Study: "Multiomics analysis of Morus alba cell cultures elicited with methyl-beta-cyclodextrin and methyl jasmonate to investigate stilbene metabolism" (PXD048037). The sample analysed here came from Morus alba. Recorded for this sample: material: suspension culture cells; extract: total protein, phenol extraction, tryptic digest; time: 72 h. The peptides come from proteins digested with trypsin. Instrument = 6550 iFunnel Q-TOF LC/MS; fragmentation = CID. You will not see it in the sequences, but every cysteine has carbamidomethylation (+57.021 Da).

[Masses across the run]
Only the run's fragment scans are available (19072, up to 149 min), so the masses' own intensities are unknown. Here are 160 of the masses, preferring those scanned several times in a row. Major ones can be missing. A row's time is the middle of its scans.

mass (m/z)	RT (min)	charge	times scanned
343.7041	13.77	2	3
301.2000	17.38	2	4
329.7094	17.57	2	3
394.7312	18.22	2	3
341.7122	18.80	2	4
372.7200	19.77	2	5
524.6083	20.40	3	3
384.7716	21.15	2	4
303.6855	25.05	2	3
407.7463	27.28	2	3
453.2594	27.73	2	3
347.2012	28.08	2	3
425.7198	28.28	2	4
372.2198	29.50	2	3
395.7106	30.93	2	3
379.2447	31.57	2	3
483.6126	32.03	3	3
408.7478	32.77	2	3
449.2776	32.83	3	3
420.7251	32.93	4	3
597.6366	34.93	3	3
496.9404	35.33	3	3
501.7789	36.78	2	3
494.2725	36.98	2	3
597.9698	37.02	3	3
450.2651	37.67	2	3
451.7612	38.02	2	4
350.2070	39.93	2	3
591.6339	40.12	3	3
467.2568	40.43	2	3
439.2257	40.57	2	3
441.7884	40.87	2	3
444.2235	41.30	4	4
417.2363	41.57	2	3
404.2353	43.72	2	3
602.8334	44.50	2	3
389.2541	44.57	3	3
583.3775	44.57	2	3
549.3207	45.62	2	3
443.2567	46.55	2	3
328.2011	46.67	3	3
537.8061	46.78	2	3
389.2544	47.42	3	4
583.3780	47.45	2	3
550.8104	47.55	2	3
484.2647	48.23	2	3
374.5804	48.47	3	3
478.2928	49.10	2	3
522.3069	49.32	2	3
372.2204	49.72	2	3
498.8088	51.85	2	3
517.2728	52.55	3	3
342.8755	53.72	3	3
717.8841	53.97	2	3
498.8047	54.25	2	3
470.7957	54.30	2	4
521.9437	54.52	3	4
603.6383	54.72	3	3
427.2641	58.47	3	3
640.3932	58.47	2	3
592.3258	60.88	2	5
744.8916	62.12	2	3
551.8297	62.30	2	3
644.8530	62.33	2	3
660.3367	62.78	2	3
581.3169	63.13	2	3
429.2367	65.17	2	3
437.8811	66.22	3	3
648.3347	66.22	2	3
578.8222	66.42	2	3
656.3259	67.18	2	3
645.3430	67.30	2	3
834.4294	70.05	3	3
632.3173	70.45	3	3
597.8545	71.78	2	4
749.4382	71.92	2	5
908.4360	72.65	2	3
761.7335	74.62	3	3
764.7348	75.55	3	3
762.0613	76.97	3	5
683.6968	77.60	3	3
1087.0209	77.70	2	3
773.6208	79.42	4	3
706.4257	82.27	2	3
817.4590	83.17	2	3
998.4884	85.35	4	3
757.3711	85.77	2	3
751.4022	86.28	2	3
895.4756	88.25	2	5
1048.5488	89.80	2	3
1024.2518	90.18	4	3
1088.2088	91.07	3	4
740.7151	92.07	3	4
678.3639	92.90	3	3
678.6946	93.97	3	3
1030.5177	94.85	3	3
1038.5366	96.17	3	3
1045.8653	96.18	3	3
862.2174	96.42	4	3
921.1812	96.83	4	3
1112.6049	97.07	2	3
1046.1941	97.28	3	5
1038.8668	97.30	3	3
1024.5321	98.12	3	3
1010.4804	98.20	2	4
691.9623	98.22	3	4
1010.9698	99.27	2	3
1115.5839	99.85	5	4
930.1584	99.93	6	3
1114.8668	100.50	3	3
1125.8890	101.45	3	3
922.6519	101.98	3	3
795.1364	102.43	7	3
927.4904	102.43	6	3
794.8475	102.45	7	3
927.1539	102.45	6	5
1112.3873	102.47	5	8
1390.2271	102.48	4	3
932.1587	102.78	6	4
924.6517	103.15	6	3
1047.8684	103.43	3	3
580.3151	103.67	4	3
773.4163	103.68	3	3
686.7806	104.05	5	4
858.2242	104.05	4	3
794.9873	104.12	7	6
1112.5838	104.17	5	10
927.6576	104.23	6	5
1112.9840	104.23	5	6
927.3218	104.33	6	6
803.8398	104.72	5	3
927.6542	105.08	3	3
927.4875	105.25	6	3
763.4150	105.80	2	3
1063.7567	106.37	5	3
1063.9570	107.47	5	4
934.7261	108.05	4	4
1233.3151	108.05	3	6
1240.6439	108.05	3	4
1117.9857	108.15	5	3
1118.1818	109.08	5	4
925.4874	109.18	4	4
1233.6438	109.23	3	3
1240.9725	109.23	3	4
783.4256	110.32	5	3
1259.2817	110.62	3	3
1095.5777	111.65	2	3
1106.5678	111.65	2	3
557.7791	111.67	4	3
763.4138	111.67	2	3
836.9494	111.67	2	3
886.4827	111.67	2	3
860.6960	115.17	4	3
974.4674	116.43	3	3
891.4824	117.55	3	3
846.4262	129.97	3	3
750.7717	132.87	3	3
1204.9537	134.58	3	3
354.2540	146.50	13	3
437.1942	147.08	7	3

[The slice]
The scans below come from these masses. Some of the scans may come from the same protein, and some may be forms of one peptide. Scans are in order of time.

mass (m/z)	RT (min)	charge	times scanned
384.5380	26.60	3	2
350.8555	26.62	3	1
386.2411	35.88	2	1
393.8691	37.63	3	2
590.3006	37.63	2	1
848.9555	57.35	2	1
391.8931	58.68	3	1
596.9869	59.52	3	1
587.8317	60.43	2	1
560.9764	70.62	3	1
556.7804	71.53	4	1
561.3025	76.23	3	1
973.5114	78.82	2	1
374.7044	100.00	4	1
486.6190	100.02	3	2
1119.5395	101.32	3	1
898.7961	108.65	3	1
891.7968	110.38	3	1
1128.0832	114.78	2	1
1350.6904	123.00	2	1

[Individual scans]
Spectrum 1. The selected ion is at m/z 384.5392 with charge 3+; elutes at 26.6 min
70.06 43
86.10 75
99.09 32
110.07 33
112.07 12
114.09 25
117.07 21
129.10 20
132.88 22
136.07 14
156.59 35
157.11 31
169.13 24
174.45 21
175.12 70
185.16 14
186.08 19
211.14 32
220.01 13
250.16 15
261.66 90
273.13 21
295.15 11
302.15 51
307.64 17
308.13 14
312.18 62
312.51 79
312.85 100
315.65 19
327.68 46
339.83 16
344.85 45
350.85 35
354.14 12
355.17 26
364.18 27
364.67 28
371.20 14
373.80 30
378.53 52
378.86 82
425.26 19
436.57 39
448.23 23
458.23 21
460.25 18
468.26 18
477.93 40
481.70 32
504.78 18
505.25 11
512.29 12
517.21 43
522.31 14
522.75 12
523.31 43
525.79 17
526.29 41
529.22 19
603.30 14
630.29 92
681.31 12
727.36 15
Ion assignments:
175.12,y1+
312.18,y2+
156.59,y2++
425.26,y3+
522.31,y4+
261.66,y4++
468.26,y7++
350.85,y8+++
354.14,b3+
517.21,b4+
630.29,b5+
315.65,b5++
295.15,y2-NH3+
355.17,b6-H2O++
378.53,prec-H2O+++
378.86,prec-NH3+++
70.06,immonium P
86.10,immonium L/I
110.07,immonium H
136.07,immonium Y
Top hit: TDHYLPIHR
Probability correct: 99%
From: ATP synthase subunit beta (L484_025862, W9R2H6, Morus notabilis)

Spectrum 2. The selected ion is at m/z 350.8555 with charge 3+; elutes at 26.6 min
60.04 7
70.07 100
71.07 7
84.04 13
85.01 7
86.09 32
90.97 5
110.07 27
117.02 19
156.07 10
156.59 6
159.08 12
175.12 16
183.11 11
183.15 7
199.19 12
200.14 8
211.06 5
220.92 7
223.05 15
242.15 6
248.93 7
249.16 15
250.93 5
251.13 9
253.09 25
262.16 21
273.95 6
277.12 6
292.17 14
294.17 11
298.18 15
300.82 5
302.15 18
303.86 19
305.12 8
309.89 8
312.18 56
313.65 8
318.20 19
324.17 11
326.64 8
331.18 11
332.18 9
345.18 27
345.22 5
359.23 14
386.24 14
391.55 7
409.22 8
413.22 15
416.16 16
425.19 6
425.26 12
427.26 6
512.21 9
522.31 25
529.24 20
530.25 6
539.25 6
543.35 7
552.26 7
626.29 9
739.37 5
Relative to scan 1, this peptide measures about 101.05 Da lighter. The peaks in common include scan 1's y2+, y2++, y3+ and y4+. Shifted by that mass: that scan's b3+ to 253.09 (b2+ here), b4+ to 416.16 (b3+ here), b5+ to 529.24 (b4+ here).
Ion assignments:
312.18,y2+
156.59,y2++
425.26,y3+
522.31,y4+
318.20,y5++
253.09,b2+
416.16,b3+
529.24,b4+
626.29,b5+
313.65,b5++
739.37,b6+
294.17,y2-H2O+
345.18,prec-NH3+++
70.07,immonium P
86.09,immonium L/I
110.07,immonium H
Top hit: DHYLPIHR
Probability correct: 95%
From: ATP synthase subunit beta (L484_025862, W9R2H6, Morus notabilis)

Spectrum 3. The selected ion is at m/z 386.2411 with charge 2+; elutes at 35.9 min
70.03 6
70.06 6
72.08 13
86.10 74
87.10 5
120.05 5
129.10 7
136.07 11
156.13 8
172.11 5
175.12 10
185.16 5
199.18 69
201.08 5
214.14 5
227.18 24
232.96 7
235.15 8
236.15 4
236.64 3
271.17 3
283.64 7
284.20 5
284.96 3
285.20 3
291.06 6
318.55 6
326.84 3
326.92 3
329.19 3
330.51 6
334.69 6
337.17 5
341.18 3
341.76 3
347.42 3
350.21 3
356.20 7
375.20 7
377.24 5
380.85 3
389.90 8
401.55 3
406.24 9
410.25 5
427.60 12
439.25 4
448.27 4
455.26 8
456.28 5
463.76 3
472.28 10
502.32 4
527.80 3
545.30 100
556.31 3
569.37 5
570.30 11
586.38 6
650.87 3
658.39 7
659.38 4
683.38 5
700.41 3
Ion assignments:
175.12,y1+
375.20,y3+
545.30,y5+
658.39,y6+
227.18,b2+
199.18,a2+
86.10,immonium L/I
Top hit: LIGLAER
Probability correct: 95%
From: Chaperone protein (L484_004713, W9RSC3, Morus notabilis)

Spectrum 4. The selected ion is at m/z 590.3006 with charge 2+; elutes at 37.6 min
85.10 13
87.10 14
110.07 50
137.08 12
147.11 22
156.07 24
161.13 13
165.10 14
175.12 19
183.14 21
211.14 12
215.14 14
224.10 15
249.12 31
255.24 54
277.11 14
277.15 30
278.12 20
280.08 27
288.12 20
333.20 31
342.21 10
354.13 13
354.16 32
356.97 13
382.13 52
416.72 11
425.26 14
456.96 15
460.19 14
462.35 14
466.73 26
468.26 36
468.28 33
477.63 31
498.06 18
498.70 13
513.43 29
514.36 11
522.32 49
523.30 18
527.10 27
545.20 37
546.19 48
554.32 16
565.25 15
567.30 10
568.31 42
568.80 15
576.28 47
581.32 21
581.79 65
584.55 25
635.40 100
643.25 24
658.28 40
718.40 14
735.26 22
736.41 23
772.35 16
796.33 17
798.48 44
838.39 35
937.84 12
Compared with scan 1, this peptide measures about 27.99 Da heavier. Recurring here: that scan's y1+, y3+, y4+ and y7++. Moved by the same mass: that scan's b3+ to 382.13, b4+ to 545.20, b5+ to 658.28.
Ion assignments:
175.12,y1+
425.26,y3+
522.32,y4+
635.40,y5+
798.48,y6+
468.26,y7++
382.13,b3+
545.20,b4+
658.28,b5+
581.79,prec-NH3++
110.07,immonium H
Top hit: (fo)-TDHYLPIHR
Probability correct: 75%
Other candidates: T(fo)DHYLPIHR (15%)
Too few site-determining ions to place the modification firmly.
From: ATP synthase subunit beta (L484_025862, W9R2H6, Morus notabilis)

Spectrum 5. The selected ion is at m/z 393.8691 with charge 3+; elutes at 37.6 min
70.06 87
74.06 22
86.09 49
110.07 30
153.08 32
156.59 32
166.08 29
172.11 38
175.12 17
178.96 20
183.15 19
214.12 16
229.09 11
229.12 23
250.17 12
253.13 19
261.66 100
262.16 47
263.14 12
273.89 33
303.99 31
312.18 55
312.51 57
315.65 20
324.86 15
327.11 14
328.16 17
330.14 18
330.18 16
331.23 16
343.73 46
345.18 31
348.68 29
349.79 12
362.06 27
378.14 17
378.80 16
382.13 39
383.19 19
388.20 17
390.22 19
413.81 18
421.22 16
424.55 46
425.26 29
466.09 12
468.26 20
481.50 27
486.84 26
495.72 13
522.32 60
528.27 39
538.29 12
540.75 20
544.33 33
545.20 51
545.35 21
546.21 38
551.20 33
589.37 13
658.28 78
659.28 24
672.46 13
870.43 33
Compared with scan 1, this peptide measures about 27.99 Da heavier. Shared peaks include that scan's y1+, y2+, y2++, y3+, y4+, y4++ and y7++. Shifted by that mass: that scan's b3+ to 382.13, b4+ to 545.20, b5+ to 658.28.
Ion assignments:
175.12,y1+
312.18,y2+
156.59,y2++
425.26,y3+
522.32,y4+
261.66,y4++
468.26,y7++
382.13,b3+
545.20,b4+
658.28,b5+
388.20,prec-NH3+++
70.06,immonium P
86.09,immonium L/I
110.07,immonium H
Top hit: (fo)-TDHYLPIHR
Probability correct: 55%
Other candidates: T(fo)DHYLPIHR (25%)
Too few site-determining ions to place the modification firmly.
From: ATP synthase subunit beta (L484_025862, W9R2H6, Morus notabilis)

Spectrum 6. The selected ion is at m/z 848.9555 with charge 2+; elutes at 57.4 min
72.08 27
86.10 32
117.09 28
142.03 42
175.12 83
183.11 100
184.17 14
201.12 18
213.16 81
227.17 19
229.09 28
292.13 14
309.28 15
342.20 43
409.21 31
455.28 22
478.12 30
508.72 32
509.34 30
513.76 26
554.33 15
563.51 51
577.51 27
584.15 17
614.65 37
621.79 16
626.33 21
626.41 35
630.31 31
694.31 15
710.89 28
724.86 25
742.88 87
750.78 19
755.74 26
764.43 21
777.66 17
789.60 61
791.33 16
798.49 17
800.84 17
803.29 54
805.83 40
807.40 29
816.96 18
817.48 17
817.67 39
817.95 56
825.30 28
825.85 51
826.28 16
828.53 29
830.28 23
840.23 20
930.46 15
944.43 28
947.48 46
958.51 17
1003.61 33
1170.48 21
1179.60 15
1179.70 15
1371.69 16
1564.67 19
Ion assignments:
175.12,y1+
694.31,y6+
807.40,y7+
1371.69,y12+
742.88,y13++
213.16,b2+
455.28,b4+
1003.61,b9+
342.20,VLE internal
72.08,immonium V
86.10,immonium L/I
Top hit: LVLEVAQHLGESM(ox)VR
Probability correct: 90%
From: ATP synthase subunit beta (L484_025862, W9R2H6, Morus notabilis)

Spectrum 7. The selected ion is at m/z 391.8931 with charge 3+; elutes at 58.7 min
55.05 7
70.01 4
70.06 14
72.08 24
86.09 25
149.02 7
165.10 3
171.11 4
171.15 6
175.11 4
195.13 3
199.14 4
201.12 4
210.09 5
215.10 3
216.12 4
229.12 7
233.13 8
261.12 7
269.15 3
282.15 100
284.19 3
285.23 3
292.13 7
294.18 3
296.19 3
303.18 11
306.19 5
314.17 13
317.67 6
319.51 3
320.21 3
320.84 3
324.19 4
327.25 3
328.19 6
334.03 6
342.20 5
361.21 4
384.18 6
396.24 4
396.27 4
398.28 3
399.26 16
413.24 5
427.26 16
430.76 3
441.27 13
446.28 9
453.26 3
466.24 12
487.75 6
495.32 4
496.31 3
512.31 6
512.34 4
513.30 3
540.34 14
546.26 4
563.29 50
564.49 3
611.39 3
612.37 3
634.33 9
Ion assignments:
303.18,y2+
466.24,y3+
563.29,y4+
282.15,y4++
634.33,y5+
317.67,y5++
430.76,y7++
199.14,b2+
314.17,b3+
427.26,b4+
540.34,b5+
546.26,y4-NH3+
171.15,a2+
399.26,a4+
512.34,a5+
201.12,DL-CO internal
215.10,VD internal
229.12,DL internal
261.12,PY internal
292.13,YQ internal
328.19,VDL internal
342.20,DLL internal
413.24,DLLA internal
441.27,VDLL internal
70.06,immonium P
72.08,immonium V
86.09,immonium L/I
Top hit: VVDLLAPYQR
Probability correct: 99%
From: ATP synthase subunit beta (L484_025862, W9R2H6, Morus notabilis)

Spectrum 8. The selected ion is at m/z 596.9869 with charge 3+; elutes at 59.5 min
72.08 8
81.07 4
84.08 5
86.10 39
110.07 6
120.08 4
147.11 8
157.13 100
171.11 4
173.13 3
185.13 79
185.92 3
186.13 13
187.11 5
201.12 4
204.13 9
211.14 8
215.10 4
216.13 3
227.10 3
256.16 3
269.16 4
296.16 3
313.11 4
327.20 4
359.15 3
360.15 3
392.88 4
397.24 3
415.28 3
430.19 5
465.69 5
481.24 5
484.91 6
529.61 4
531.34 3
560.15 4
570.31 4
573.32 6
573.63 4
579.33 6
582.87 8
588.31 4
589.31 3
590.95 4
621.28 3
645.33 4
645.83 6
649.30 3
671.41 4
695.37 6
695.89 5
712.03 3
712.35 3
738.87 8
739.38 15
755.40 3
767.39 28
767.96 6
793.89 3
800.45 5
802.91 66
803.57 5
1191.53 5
Ion assignments:
147.11,y1+
204.13,y2+
671.41,y6+
800.45,y7+
588.31,y10++
645.83,y11++
695.37,y12++
738.87,y13++
767.39,y14++
802.91,y15++
185.13,b2+
256.16,b3+
187.11,y2-NH3+
397.24,y4-NH3+
327.20,y6-H2O++
157.13,a2+
171.11,IG internal
211.14,PI internal
215.10,VD internal
227.10,EP internal
72.08,immonium V
86.10,immonium L/I
120.08,immonium F
Top hit: ALAGSVDIDFEKEPIGK
Probability correct: 99%
From: Aconitate hydratase (L484_001993, W9RLC6, Morus notabilis)

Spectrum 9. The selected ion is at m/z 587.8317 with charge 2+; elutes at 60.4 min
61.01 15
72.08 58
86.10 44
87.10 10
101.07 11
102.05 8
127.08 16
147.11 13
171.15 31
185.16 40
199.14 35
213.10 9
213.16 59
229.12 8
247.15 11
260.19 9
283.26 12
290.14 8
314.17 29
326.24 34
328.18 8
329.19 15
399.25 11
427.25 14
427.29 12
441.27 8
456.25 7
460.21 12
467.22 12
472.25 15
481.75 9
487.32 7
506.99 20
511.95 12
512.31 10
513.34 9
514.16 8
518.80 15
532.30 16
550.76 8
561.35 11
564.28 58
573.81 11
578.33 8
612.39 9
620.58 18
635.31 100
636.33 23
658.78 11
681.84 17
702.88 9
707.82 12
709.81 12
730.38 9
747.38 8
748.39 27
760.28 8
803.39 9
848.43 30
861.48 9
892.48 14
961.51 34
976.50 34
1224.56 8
Against scan 7, this peptide measures about 0.99 Da heavier. Shared peaks include scan 7's b2+, b3+ and b4+. Shifted by that mass: that scan's y3+ to 467.22, y4+ to 564.28, y5+ to 635.31.
Ion assignments:
467.22,y3+
564.28,y4+
635.31,y5+
748.39,y6+
861.48,y7+
976.50,y8+
199.14,b2+
314.17,b3+
427.25,b4+
171.15,a2+
328.18,VDL internal
441.27,VDLL internal
72.08,immonium V
86.10,immonium L/I
Top hit: VVDLLAPYQ(deam)R
Probability correct: 95%
From: ATP synthase subunit beta (L484_025862, W9R2H6, Morus notabilis)

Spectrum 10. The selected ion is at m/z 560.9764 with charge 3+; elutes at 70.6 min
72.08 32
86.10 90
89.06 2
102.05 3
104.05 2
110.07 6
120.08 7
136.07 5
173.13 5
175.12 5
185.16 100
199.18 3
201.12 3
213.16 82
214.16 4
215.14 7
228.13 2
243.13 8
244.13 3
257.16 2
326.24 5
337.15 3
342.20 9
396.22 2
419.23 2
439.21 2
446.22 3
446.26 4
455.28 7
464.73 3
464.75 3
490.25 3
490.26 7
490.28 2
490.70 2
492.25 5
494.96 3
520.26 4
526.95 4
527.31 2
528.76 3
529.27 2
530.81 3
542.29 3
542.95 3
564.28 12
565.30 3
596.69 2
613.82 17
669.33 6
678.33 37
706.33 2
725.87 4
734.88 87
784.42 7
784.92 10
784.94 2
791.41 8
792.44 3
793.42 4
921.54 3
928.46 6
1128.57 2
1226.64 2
Compared with scan 6, this peptide measures about 15.99 Da lighter. The peaks in common include scan 6's b2+, b4+ and y1+. Shifted by that mass, divided by the ion's charge: scan 6's y6+ to 678.33, y7+ to 791.41, y13++ to 734.88.
Ion assignments:
175.12,y1+
492.25,y4+
678.33,y6+
791.41,y7+
928.46,y8+
464.73,y8++
528.76,y9++
564.28,y10++
1226.64,y11+
613.82,y11++
734.88,y13++
784.42,y14++
213.16,b2+
326.24,b3+
455.28,b4+
530.81,b10++
520.26,y9-NH3++
669.33,y12-H2O++
725.87,y13-H2O++
185.16,a2+
243.13,LE internal
342.20,VLE internal
72.08,immonium V
86.10,immonium L/I
104.05,immonium M
110.07,immonium H
784.92,y14++ M+1
Top hit: LVLEVAQHLGESMVR
Probability correct: 99%
From: ATP synthase subunit beta (L484_025862, W9R2H6, Morus notabilis)

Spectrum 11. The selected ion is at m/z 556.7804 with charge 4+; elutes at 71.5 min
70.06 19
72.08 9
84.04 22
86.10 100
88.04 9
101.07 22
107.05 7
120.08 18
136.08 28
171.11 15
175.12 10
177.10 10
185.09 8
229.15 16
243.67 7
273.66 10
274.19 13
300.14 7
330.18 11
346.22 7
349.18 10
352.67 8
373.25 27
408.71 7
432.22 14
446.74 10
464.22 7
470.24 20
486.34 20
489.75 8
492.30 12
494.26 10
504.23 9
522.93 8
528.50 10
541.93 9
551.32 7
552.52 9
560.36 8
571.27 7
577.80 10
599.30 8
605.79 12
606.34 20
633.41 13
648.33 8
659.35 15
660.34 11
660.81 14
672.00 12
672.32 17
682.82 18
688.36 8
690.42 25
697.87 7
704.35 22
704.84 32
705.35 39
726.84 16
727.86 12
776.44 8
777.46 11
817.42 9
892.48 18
Ion assignments:
175.12,y1+
432.22,y3+
659.35,y6+
330.18,y6++
605.79,y11++
704.84,y13++
688.36,b7+
552.52,prec-NH3++++
70.06,immonium P
72.08,immonium V
84.04,immonium E-H2O
86.10,immonium L/I
101.07,immonium Q
136.08,immonium Y
Top hit: IPSAVGYQPTLATDLGGLQER + a calcium ion in place of two protons (+37.947 Da) (site open)
Probability correct: 40%
From: ATP synthase subunit beta (L484_025862, W9R2H6, Morus notabilis), if the peptide is right

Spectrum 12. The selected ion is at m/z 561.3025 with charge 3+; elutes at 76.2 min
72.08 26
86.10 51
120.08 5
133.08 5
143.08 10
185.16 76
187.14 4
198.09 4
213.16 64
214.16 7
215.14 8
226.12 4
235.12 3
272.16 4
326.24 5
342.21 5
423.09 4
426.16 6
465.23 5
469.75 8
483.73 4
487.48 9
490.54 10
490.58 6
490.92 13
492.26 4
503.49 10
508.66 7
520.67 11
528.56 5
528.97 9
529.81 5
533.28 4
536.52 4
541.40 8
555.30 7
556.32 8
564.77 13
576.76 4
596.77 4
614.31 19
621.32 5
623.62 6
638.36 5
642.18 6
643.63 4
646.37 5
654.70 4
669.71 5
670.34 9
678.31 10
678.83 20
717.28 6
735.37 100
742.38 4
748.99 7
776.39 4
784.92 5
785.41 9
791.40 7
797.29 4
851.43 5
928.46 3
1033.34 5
Against scan 10, this peptide measures about 0.98 Da heavier. Recurring here: scan 10's b2+, b3+, y4+, y7+ and y8+. Moved by the same mass, divided by the ion's charge: that scan's y10++ to 564.77, y11++ to 614.31, y13++ to 735.37.
Ion assignments:
492.26,y4+
678.31,y6+
791.40,y7+
928.46,y8+
564.77,y10++
614.31,y11++
678.83,y12++
735.37,y13++
490.58,y13+++
213.16,b2+
326.24,b3+
776.39,y14-NH3++
185.16,a2+
555.30,prec-H2O+++
72.08,immonium V
86.10,immonium L/I
Top hit: LVLEVAQ(deam)HLGESMVR
Probability correct: 95%
From: ATP synthase subunit beta (L484_025862, W9R2H6, Morus notabilis)

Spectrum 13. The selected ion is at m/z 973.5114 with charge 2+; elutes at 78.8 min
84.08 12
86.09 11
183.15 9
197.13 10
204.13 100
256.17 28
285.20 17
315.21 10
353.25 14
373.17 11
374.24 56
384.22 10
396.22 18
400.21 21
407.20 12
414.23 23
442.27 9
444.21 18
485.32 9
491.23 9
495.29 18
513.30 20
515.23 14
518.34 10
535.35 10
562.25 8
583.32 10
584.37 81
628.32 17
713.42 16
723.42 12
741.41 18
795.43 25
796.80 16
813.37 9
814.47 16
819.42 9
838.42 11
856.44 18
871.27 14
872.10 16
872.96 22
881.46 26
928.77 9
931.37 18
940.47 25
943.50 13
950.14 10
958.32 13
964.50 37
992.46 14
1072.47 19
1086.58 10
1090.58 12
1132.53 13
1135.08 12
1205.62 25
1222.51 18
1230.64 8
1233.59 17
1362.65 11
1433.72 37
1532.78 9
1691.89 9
Ion assignments:
204.13,y2+
374.24,y4+
584.37,y6+
713.42,y7+
814.47,y8+
943.50,y9+
1090.58,y10+
1205.62,y11+
1433.72,y13+
1532.78,y14+
881.46,y17++
256.17,b3+
414.23,b5+
513.30,b6+
628.32,b7+
741.41,b8+
856.44,b9+
1132.53,b11+
1233.59,b12+
1362.65,b13+
396.22,b5-H2O+
495.29,b6-H2O+
838.42,b9-H2O+
964.50,prec-H2O++
373.17,GTVD internal
Top hit: ALAGTVDIDFETEPIGLGK
Probability correct: 99%
From: a variant or close relative of Aconitate hydratase (L484_001993, W9RLC6, Morus notabilis)

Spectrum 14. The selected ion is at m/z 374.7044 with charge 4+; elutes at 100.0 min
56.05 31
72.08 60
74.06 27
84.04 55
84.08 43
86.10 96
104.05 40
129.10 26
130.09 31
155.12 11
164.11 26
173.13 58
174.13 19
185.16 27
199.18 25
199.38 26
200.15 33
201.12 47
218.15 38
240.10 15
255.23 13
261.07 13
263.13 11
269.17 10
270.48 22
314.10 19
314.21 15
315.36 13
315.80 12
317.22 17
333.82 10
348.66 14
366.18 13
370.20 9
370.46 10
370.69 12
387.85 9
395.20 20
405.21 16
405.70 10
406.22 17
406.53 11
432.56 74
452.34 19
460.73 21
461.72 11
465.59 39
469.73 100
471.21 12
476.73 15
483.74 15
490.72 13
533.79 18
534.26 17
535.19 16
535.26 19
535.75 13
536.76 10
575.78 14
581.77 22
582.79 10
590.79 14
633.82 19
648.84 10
Ion assignments:
74.06,y1++
218.15,y2+
317.22,y3+
469.73,y8++
535.26,y9++
201.12,b2+
314.21,b3+
129.10,y1-H2O+
130.09,y1-NH3+
460.73,y8-H2O++
582.79,y10-H2O++
173.13,a2+
370.20,prec-H2O++++
72.08,immonium V
86.10,immonium L/I
104.05,immonium M
Top hit: TVLIMELINNVAK + a potassium ion in place of a proton (+37.956 Da) (site open)
Probability correct: 90%
From: ATP synthase subunit beta (L484_025862, W9R2H6, Morus notabilis)

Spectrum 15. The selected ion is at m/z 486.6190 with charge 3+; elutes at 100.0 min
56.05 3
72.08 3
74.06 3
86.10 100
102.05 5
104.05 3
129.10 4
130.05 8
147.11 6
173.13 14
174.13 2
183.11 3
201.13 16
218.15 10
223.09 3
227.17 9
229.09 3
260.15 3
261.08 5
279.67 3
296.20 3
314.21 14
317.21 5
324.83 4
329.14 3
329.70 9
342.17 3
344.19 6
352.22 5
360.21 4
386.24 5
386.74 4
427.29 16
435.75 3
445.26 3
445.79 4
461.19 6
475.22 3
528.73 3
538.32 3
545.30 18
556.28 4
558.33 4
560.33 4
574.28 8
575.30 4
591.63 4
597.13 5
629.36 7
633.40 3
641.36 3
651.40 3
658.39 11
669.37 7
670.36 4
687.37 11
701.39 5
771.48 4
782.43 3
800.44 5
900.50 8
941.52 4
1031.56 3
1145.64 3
Relative to scan 14, the neutral mass is about 37.95 Da lighter. Recurring here: that scan's b2+, b3+ and y3+.
Ion assignments:
147.11,y1+
317.21,y3+
545.30,y5+
658.39,y6+
329.70,y6++
771.48,y7+
386.24,y7++
900.50,y8+
1031.56,y9+
629.36,y11++
201.13,b2+
314.21,b3+
427.29,b4+
558.33,b5+
687.37,b6+
800.44,b7+
641.36,y6-NH3+
183.11,b2-H2O+
296.20,b3-H2O+
669.37,b6-H2O+
173.13,a2+
227.17,LI internal
229.09,NN internal
342.17,INN internal
72.08,immonium V
74.06,immonium T
86.10,immonium L/I
102.05,immonium E
104.05,immonium M
Top hit: TVLIMELINNVAK
Probability correct: 99%
From: ATP synthase subunit beta (L484_025862, W9R2H6, Morus notabilis)

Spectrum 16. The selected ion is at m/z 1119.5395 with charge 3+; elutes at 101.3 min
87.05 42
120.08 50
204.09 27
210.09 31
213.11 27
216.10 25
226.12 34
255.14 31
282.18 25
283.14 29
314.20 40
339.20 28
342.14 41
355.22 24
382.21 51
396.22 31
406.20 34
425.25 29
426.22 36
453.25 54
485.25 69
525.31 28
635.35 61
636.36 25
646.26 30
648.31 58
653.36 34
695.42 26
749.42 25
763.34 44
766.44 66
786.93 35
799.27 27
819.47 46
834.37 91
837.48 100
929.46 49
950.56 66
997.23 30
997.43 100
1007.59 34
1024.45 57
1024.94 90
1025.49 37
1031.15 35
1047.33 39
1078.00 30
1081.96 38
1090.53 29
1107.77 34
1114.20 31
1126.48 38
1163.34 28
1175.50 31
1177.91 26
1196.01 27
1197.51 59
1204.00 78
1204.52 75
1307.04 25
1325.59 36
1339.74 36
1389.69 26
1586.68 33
Ion assignments:
485.25,y3+
648.31,y4+
763.34,y5+
834.37,y6+
997.43,y7+
1126.48,y8+
1197.51,y9+
1325.59,y10+
1586.68,y12+
1024.45,y16++
1175.50,y19++
1204.00,y20++
226.12,b3+
283.14,b4+
382.21,b5+
453.25,b6+
653.36,b8+
766.44,b9+
837.48,b10+
950.56,b11+
1007.59,b12+
635.35,b8-H2O+
819.47,b10-H2O+
425.25,a6+
87.05,immonium N
1024.94,y16++ M+1
Top hit: AGPGVASILAIGTSNPSNYFNQAEYADYYFR
Probability correct: 75%

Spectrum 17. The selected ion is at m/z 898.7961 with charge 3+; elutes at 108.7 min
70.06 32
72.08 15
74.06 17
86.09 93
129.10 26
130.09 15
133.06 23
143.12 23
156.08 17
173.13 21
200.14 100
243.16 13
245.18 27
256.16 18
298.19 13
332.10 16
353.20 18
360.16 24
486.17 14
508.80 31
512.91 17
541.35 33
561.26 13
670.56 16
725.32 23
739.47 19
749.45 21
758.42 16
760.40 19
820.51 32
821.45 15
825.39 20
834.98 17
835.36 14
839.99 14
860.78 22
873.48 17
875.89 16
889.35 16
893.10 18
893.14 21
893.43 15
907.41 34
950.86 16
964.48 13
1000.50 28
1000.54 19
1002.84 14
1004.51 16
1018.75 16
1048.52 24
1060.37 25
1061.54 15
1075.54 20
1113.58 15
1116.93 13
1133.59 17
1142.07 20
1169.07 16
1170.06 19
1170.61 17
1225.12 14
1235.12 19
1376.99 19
Ion assignments:
1133.59,y10+
860.78,y23+++
1225.12,b22++
541.35,y5-H2O+
200.14,a2+
893.10,prec-NH3+++
72.08,immonium V
74.06,immonium T
86.09,immonium L/I
Top hit: NLQDIIAILGMDELSEDDKLTVAR + a sodium ion in place of a proton (+21.982 Da) (site open)
Probability correct: 40%
From: ATP synthase subunit beta (L484_025862, W9R2H6, Morus notabilis), if the peptide is right

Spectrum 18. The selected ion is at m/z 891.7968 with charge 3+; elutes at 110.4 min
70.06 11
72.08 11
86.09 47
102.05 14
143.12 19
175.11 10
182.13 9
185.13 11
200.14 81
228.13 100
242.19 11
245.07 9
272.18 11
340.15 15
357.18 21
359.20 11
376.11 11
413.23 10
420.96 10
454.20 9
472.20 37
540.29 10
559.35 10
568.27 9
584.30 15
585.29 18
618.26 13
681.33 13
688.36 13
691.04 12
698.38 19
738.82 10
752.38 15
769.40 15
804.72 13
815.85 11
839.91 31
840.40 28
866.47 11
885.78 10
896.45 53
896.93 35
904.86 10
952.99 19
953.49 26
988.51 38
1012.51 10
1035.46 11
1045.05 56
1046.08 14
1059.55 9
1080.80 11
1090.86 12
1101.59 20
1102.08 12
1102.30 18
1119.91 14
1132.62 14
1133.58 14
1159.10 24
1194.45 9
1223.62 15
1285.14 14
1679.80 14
Ion assignments:
559.35,y5+
1133.58,y10+
688.36,y12++
839.91,y15++
896.45,y16++
952.99,y17++
988.51,y18++
1045.05,y19++
1101.59,y20++
1159.10,y21++
1223.62,y22++
228.13,b2+
357.18,b3+
472.20,b4+
585.29,b5+
698.38,b6+
769.40,b7+
340.15,b3-NH3+
454.20,b4-H2O+
568.27,b5-NH3+
752.38,b7-NH3+
200.14,a2+
885.78,prec-H2O+++
185.13,IA internal
242.19,KL internal
72.08,immonium V
86.09,immonium L/I
953.49,y17++ M+1
Top hit: NLQ(deam)DIIAILGMDELSEDDKLTVAR
Probability correct: 90%
From: ATP synthase subunit beta (L484_025862, W9R2H6, Morus notabilis)

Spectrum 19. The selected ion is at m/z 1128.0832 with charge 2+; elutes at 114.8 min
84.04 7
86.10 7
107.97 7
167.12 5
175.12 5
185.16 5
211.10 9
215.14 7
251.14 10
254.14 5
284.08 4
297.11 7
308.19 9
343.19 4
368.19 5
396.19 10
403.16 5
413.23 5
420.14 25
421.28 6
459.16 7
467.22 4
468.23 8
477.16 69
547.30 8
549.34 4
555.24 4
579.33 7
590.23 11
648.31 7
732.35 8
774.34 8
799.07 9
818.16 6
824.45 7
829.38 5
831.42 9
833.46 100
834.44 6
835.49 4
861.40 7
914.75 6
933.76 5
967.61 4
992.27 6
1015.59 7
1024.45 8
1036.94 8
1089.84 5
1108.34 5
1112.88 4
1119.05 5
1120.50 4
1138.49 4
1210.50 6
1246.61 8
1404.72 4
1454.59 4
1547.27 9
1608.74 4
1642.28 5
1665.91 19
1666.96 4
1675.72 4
Ion assignments:
175.12,y1+
732.35,y6+
831.42,y7+
1665.91,y15+
833.46,y15++
420.14,b3+
477.16,b4+
590.23,b5+
824.45,y15-H2O++
459.16,b4-H2O+
1119.05,prec-H2O++
215.14,LT internal
308.19,LPP internal
421.28,LPPI internal
84.04,immonium E-H2O
86.10,immonium L/I
Top hit: (fo)-FDEGLPPILTALEVQDNSIR
Probability correct: 40%
From: ATP synthase subunit beta (L484_025862, W9R2H6, Morus notabilis), if the peptide is right

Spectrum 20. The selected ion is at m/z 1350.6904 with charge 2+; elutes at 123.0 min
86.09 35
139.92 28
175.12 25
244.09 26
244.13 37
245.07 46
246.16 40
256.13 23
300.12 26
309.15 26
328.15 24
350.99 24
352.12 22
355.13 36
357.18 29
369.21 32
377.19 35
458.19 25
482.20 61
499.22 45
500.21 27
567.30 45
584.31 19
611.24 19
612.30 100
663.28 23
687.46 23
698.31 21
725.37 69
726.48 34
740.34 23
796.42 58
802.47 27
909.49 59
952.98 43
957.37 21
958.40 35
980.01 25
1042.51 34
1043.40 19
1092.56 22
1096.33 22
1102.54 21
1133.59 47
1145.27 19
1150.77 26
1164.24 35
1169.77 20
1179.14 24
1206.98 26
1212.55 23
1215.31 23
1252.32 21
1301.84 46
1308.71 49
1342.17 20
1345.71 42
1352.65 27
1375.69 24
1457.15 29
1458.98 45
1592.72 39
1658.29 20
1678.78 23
Relative to scan 18, this peptide measures about 27.00 Da heavier. The peaks in common include scan 18's y10+ and y17++. Moved by the same mass: scan 18's b5+ to 612.30, b6+ to 725.37.
Ion assignments:
175.12,y1+
246.16,y2+
687.46,y6+
802.47,y7+
1133.59,y10+
1375.69,y12+
1678.78,y15+
952.98,y17++
256.13,b2+
499.22,b4+
612.30,b5+
725.37,b6+
796.42,b7+
909.49,b8+
1092.56,y20-H2O++
482.20,b4-NH3+
584.31,a5+
1342.17,prec-NH3++
Top hit: (fo)-NLQDIIAILGMDELSEDDKLTVAR
Probability correct: 90%
From: ATP synthase subunit beta (L484_025862, W9R2H6, Morus notabilis)

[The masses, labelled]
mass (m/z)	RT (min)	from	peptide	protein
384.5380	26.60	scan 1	TDHYLPIHR	ATP synthase subunit beta (W9R2H6)
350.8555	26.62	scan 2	DHYLPIHR	ATP synthase subunit beta (W9R2H6)
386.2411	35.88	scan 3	LIGLAER	Chaperone protein (W9RSC3)
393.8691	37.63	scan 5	(fo)-TDHYLPIHR (site uncertain)	ATP synthase subunit beta (W9R2H6)
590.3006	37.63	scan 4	(fo)-TDHYLPIHR (site uncertain)	ATP synthase subunit beta (W9R2H6)
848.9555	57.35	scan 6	LVLEVAQHLGESM(ox)VR	ATP synthase subunit beta (W9R2H6)
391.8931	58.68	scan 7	VVDLLAPYQR	ATP synthase subunit beta (W9R2H6)
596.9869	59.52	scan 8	ALAGSVDIDFEKEPIGK	Aconitate hydratase (W9RLC6)
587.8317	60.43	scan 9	VVDLLAPYQ(deam)R	ATP synthase subunit beta (W9R2H6)
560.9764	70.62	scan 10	LVLEVAQHLGESMVR	ATP synthase subunit beta (W9R2H6)
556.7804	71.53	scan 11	IPSAVGYQPTLATDLGGLQER + a calcium ion in place of two protons (+37.947 Da) (site open) (only a guess)	ATP synthase subunit beta (W9R2H6), if the peptide is right
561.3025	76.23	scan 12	LVLEVAQ(deam)HLGESMVR	ATP synthase subunit beta (W9R2H6)
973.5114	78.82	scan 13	ALAGTVDIDFETEPIGLGK	a variant or close relative of Aconitate hydratase (W9RLC6)
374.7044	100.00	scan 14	TVLIMELINNVAK + a potassium ion in place of a proton (+37.956 Da) (site open)	ATP synthase subunit beta (W9R2H6)
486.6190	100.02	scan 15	TVLIMELINNVAK	ATP synthase subunit beta (W9R2H6)
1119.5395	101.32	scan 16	AGPGVASILAIGTSNPSNYFNQAEYADYYFR (uncertain)	-
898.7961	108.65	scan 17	NLQDIIAILGMDELSEDDKLTVAR, carrying a sodium ion in place of a proton (+21.982 Da) at an undetermined site (only a guess)	ATP synthase subunit beta (W9R2H6), if the peptide is right
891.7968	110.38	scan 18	NLQ(deam)DIIAILGMDELSEDDKLTVAR	ATP synthase subunit beta (W9R2H6)
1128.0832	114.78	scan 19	(fo)-FDEGLPPILTALEVQDNSIR (only a guess)	ATP synthase subunit beta (W9R2H6), if the peptide is right
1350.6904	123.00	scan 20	(fo)-NLQDIIAILGMDELSEDDKLTVAR	ATP synthase subunit beta (W9R2H6)

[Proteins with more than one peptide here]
- Scans 1, 2, 4, 5, 6, 7, 9, 10, 12, 14, 15, 18 and 20: 6 peptides of ATP synthase subunit beta (L484_025862, W9R2H6, Morus notabilis). These scans cover residues 119-133, 184-192, 213-222, 237-249 and 459-482 of its 555 residues. Scans 11, 17 and 19 may belong here too.
- Scans 8 and 13: 2 peptides of Aconitate hydratase (L484_001993, W9RLC6, Morus notabilis) or of its close relatives.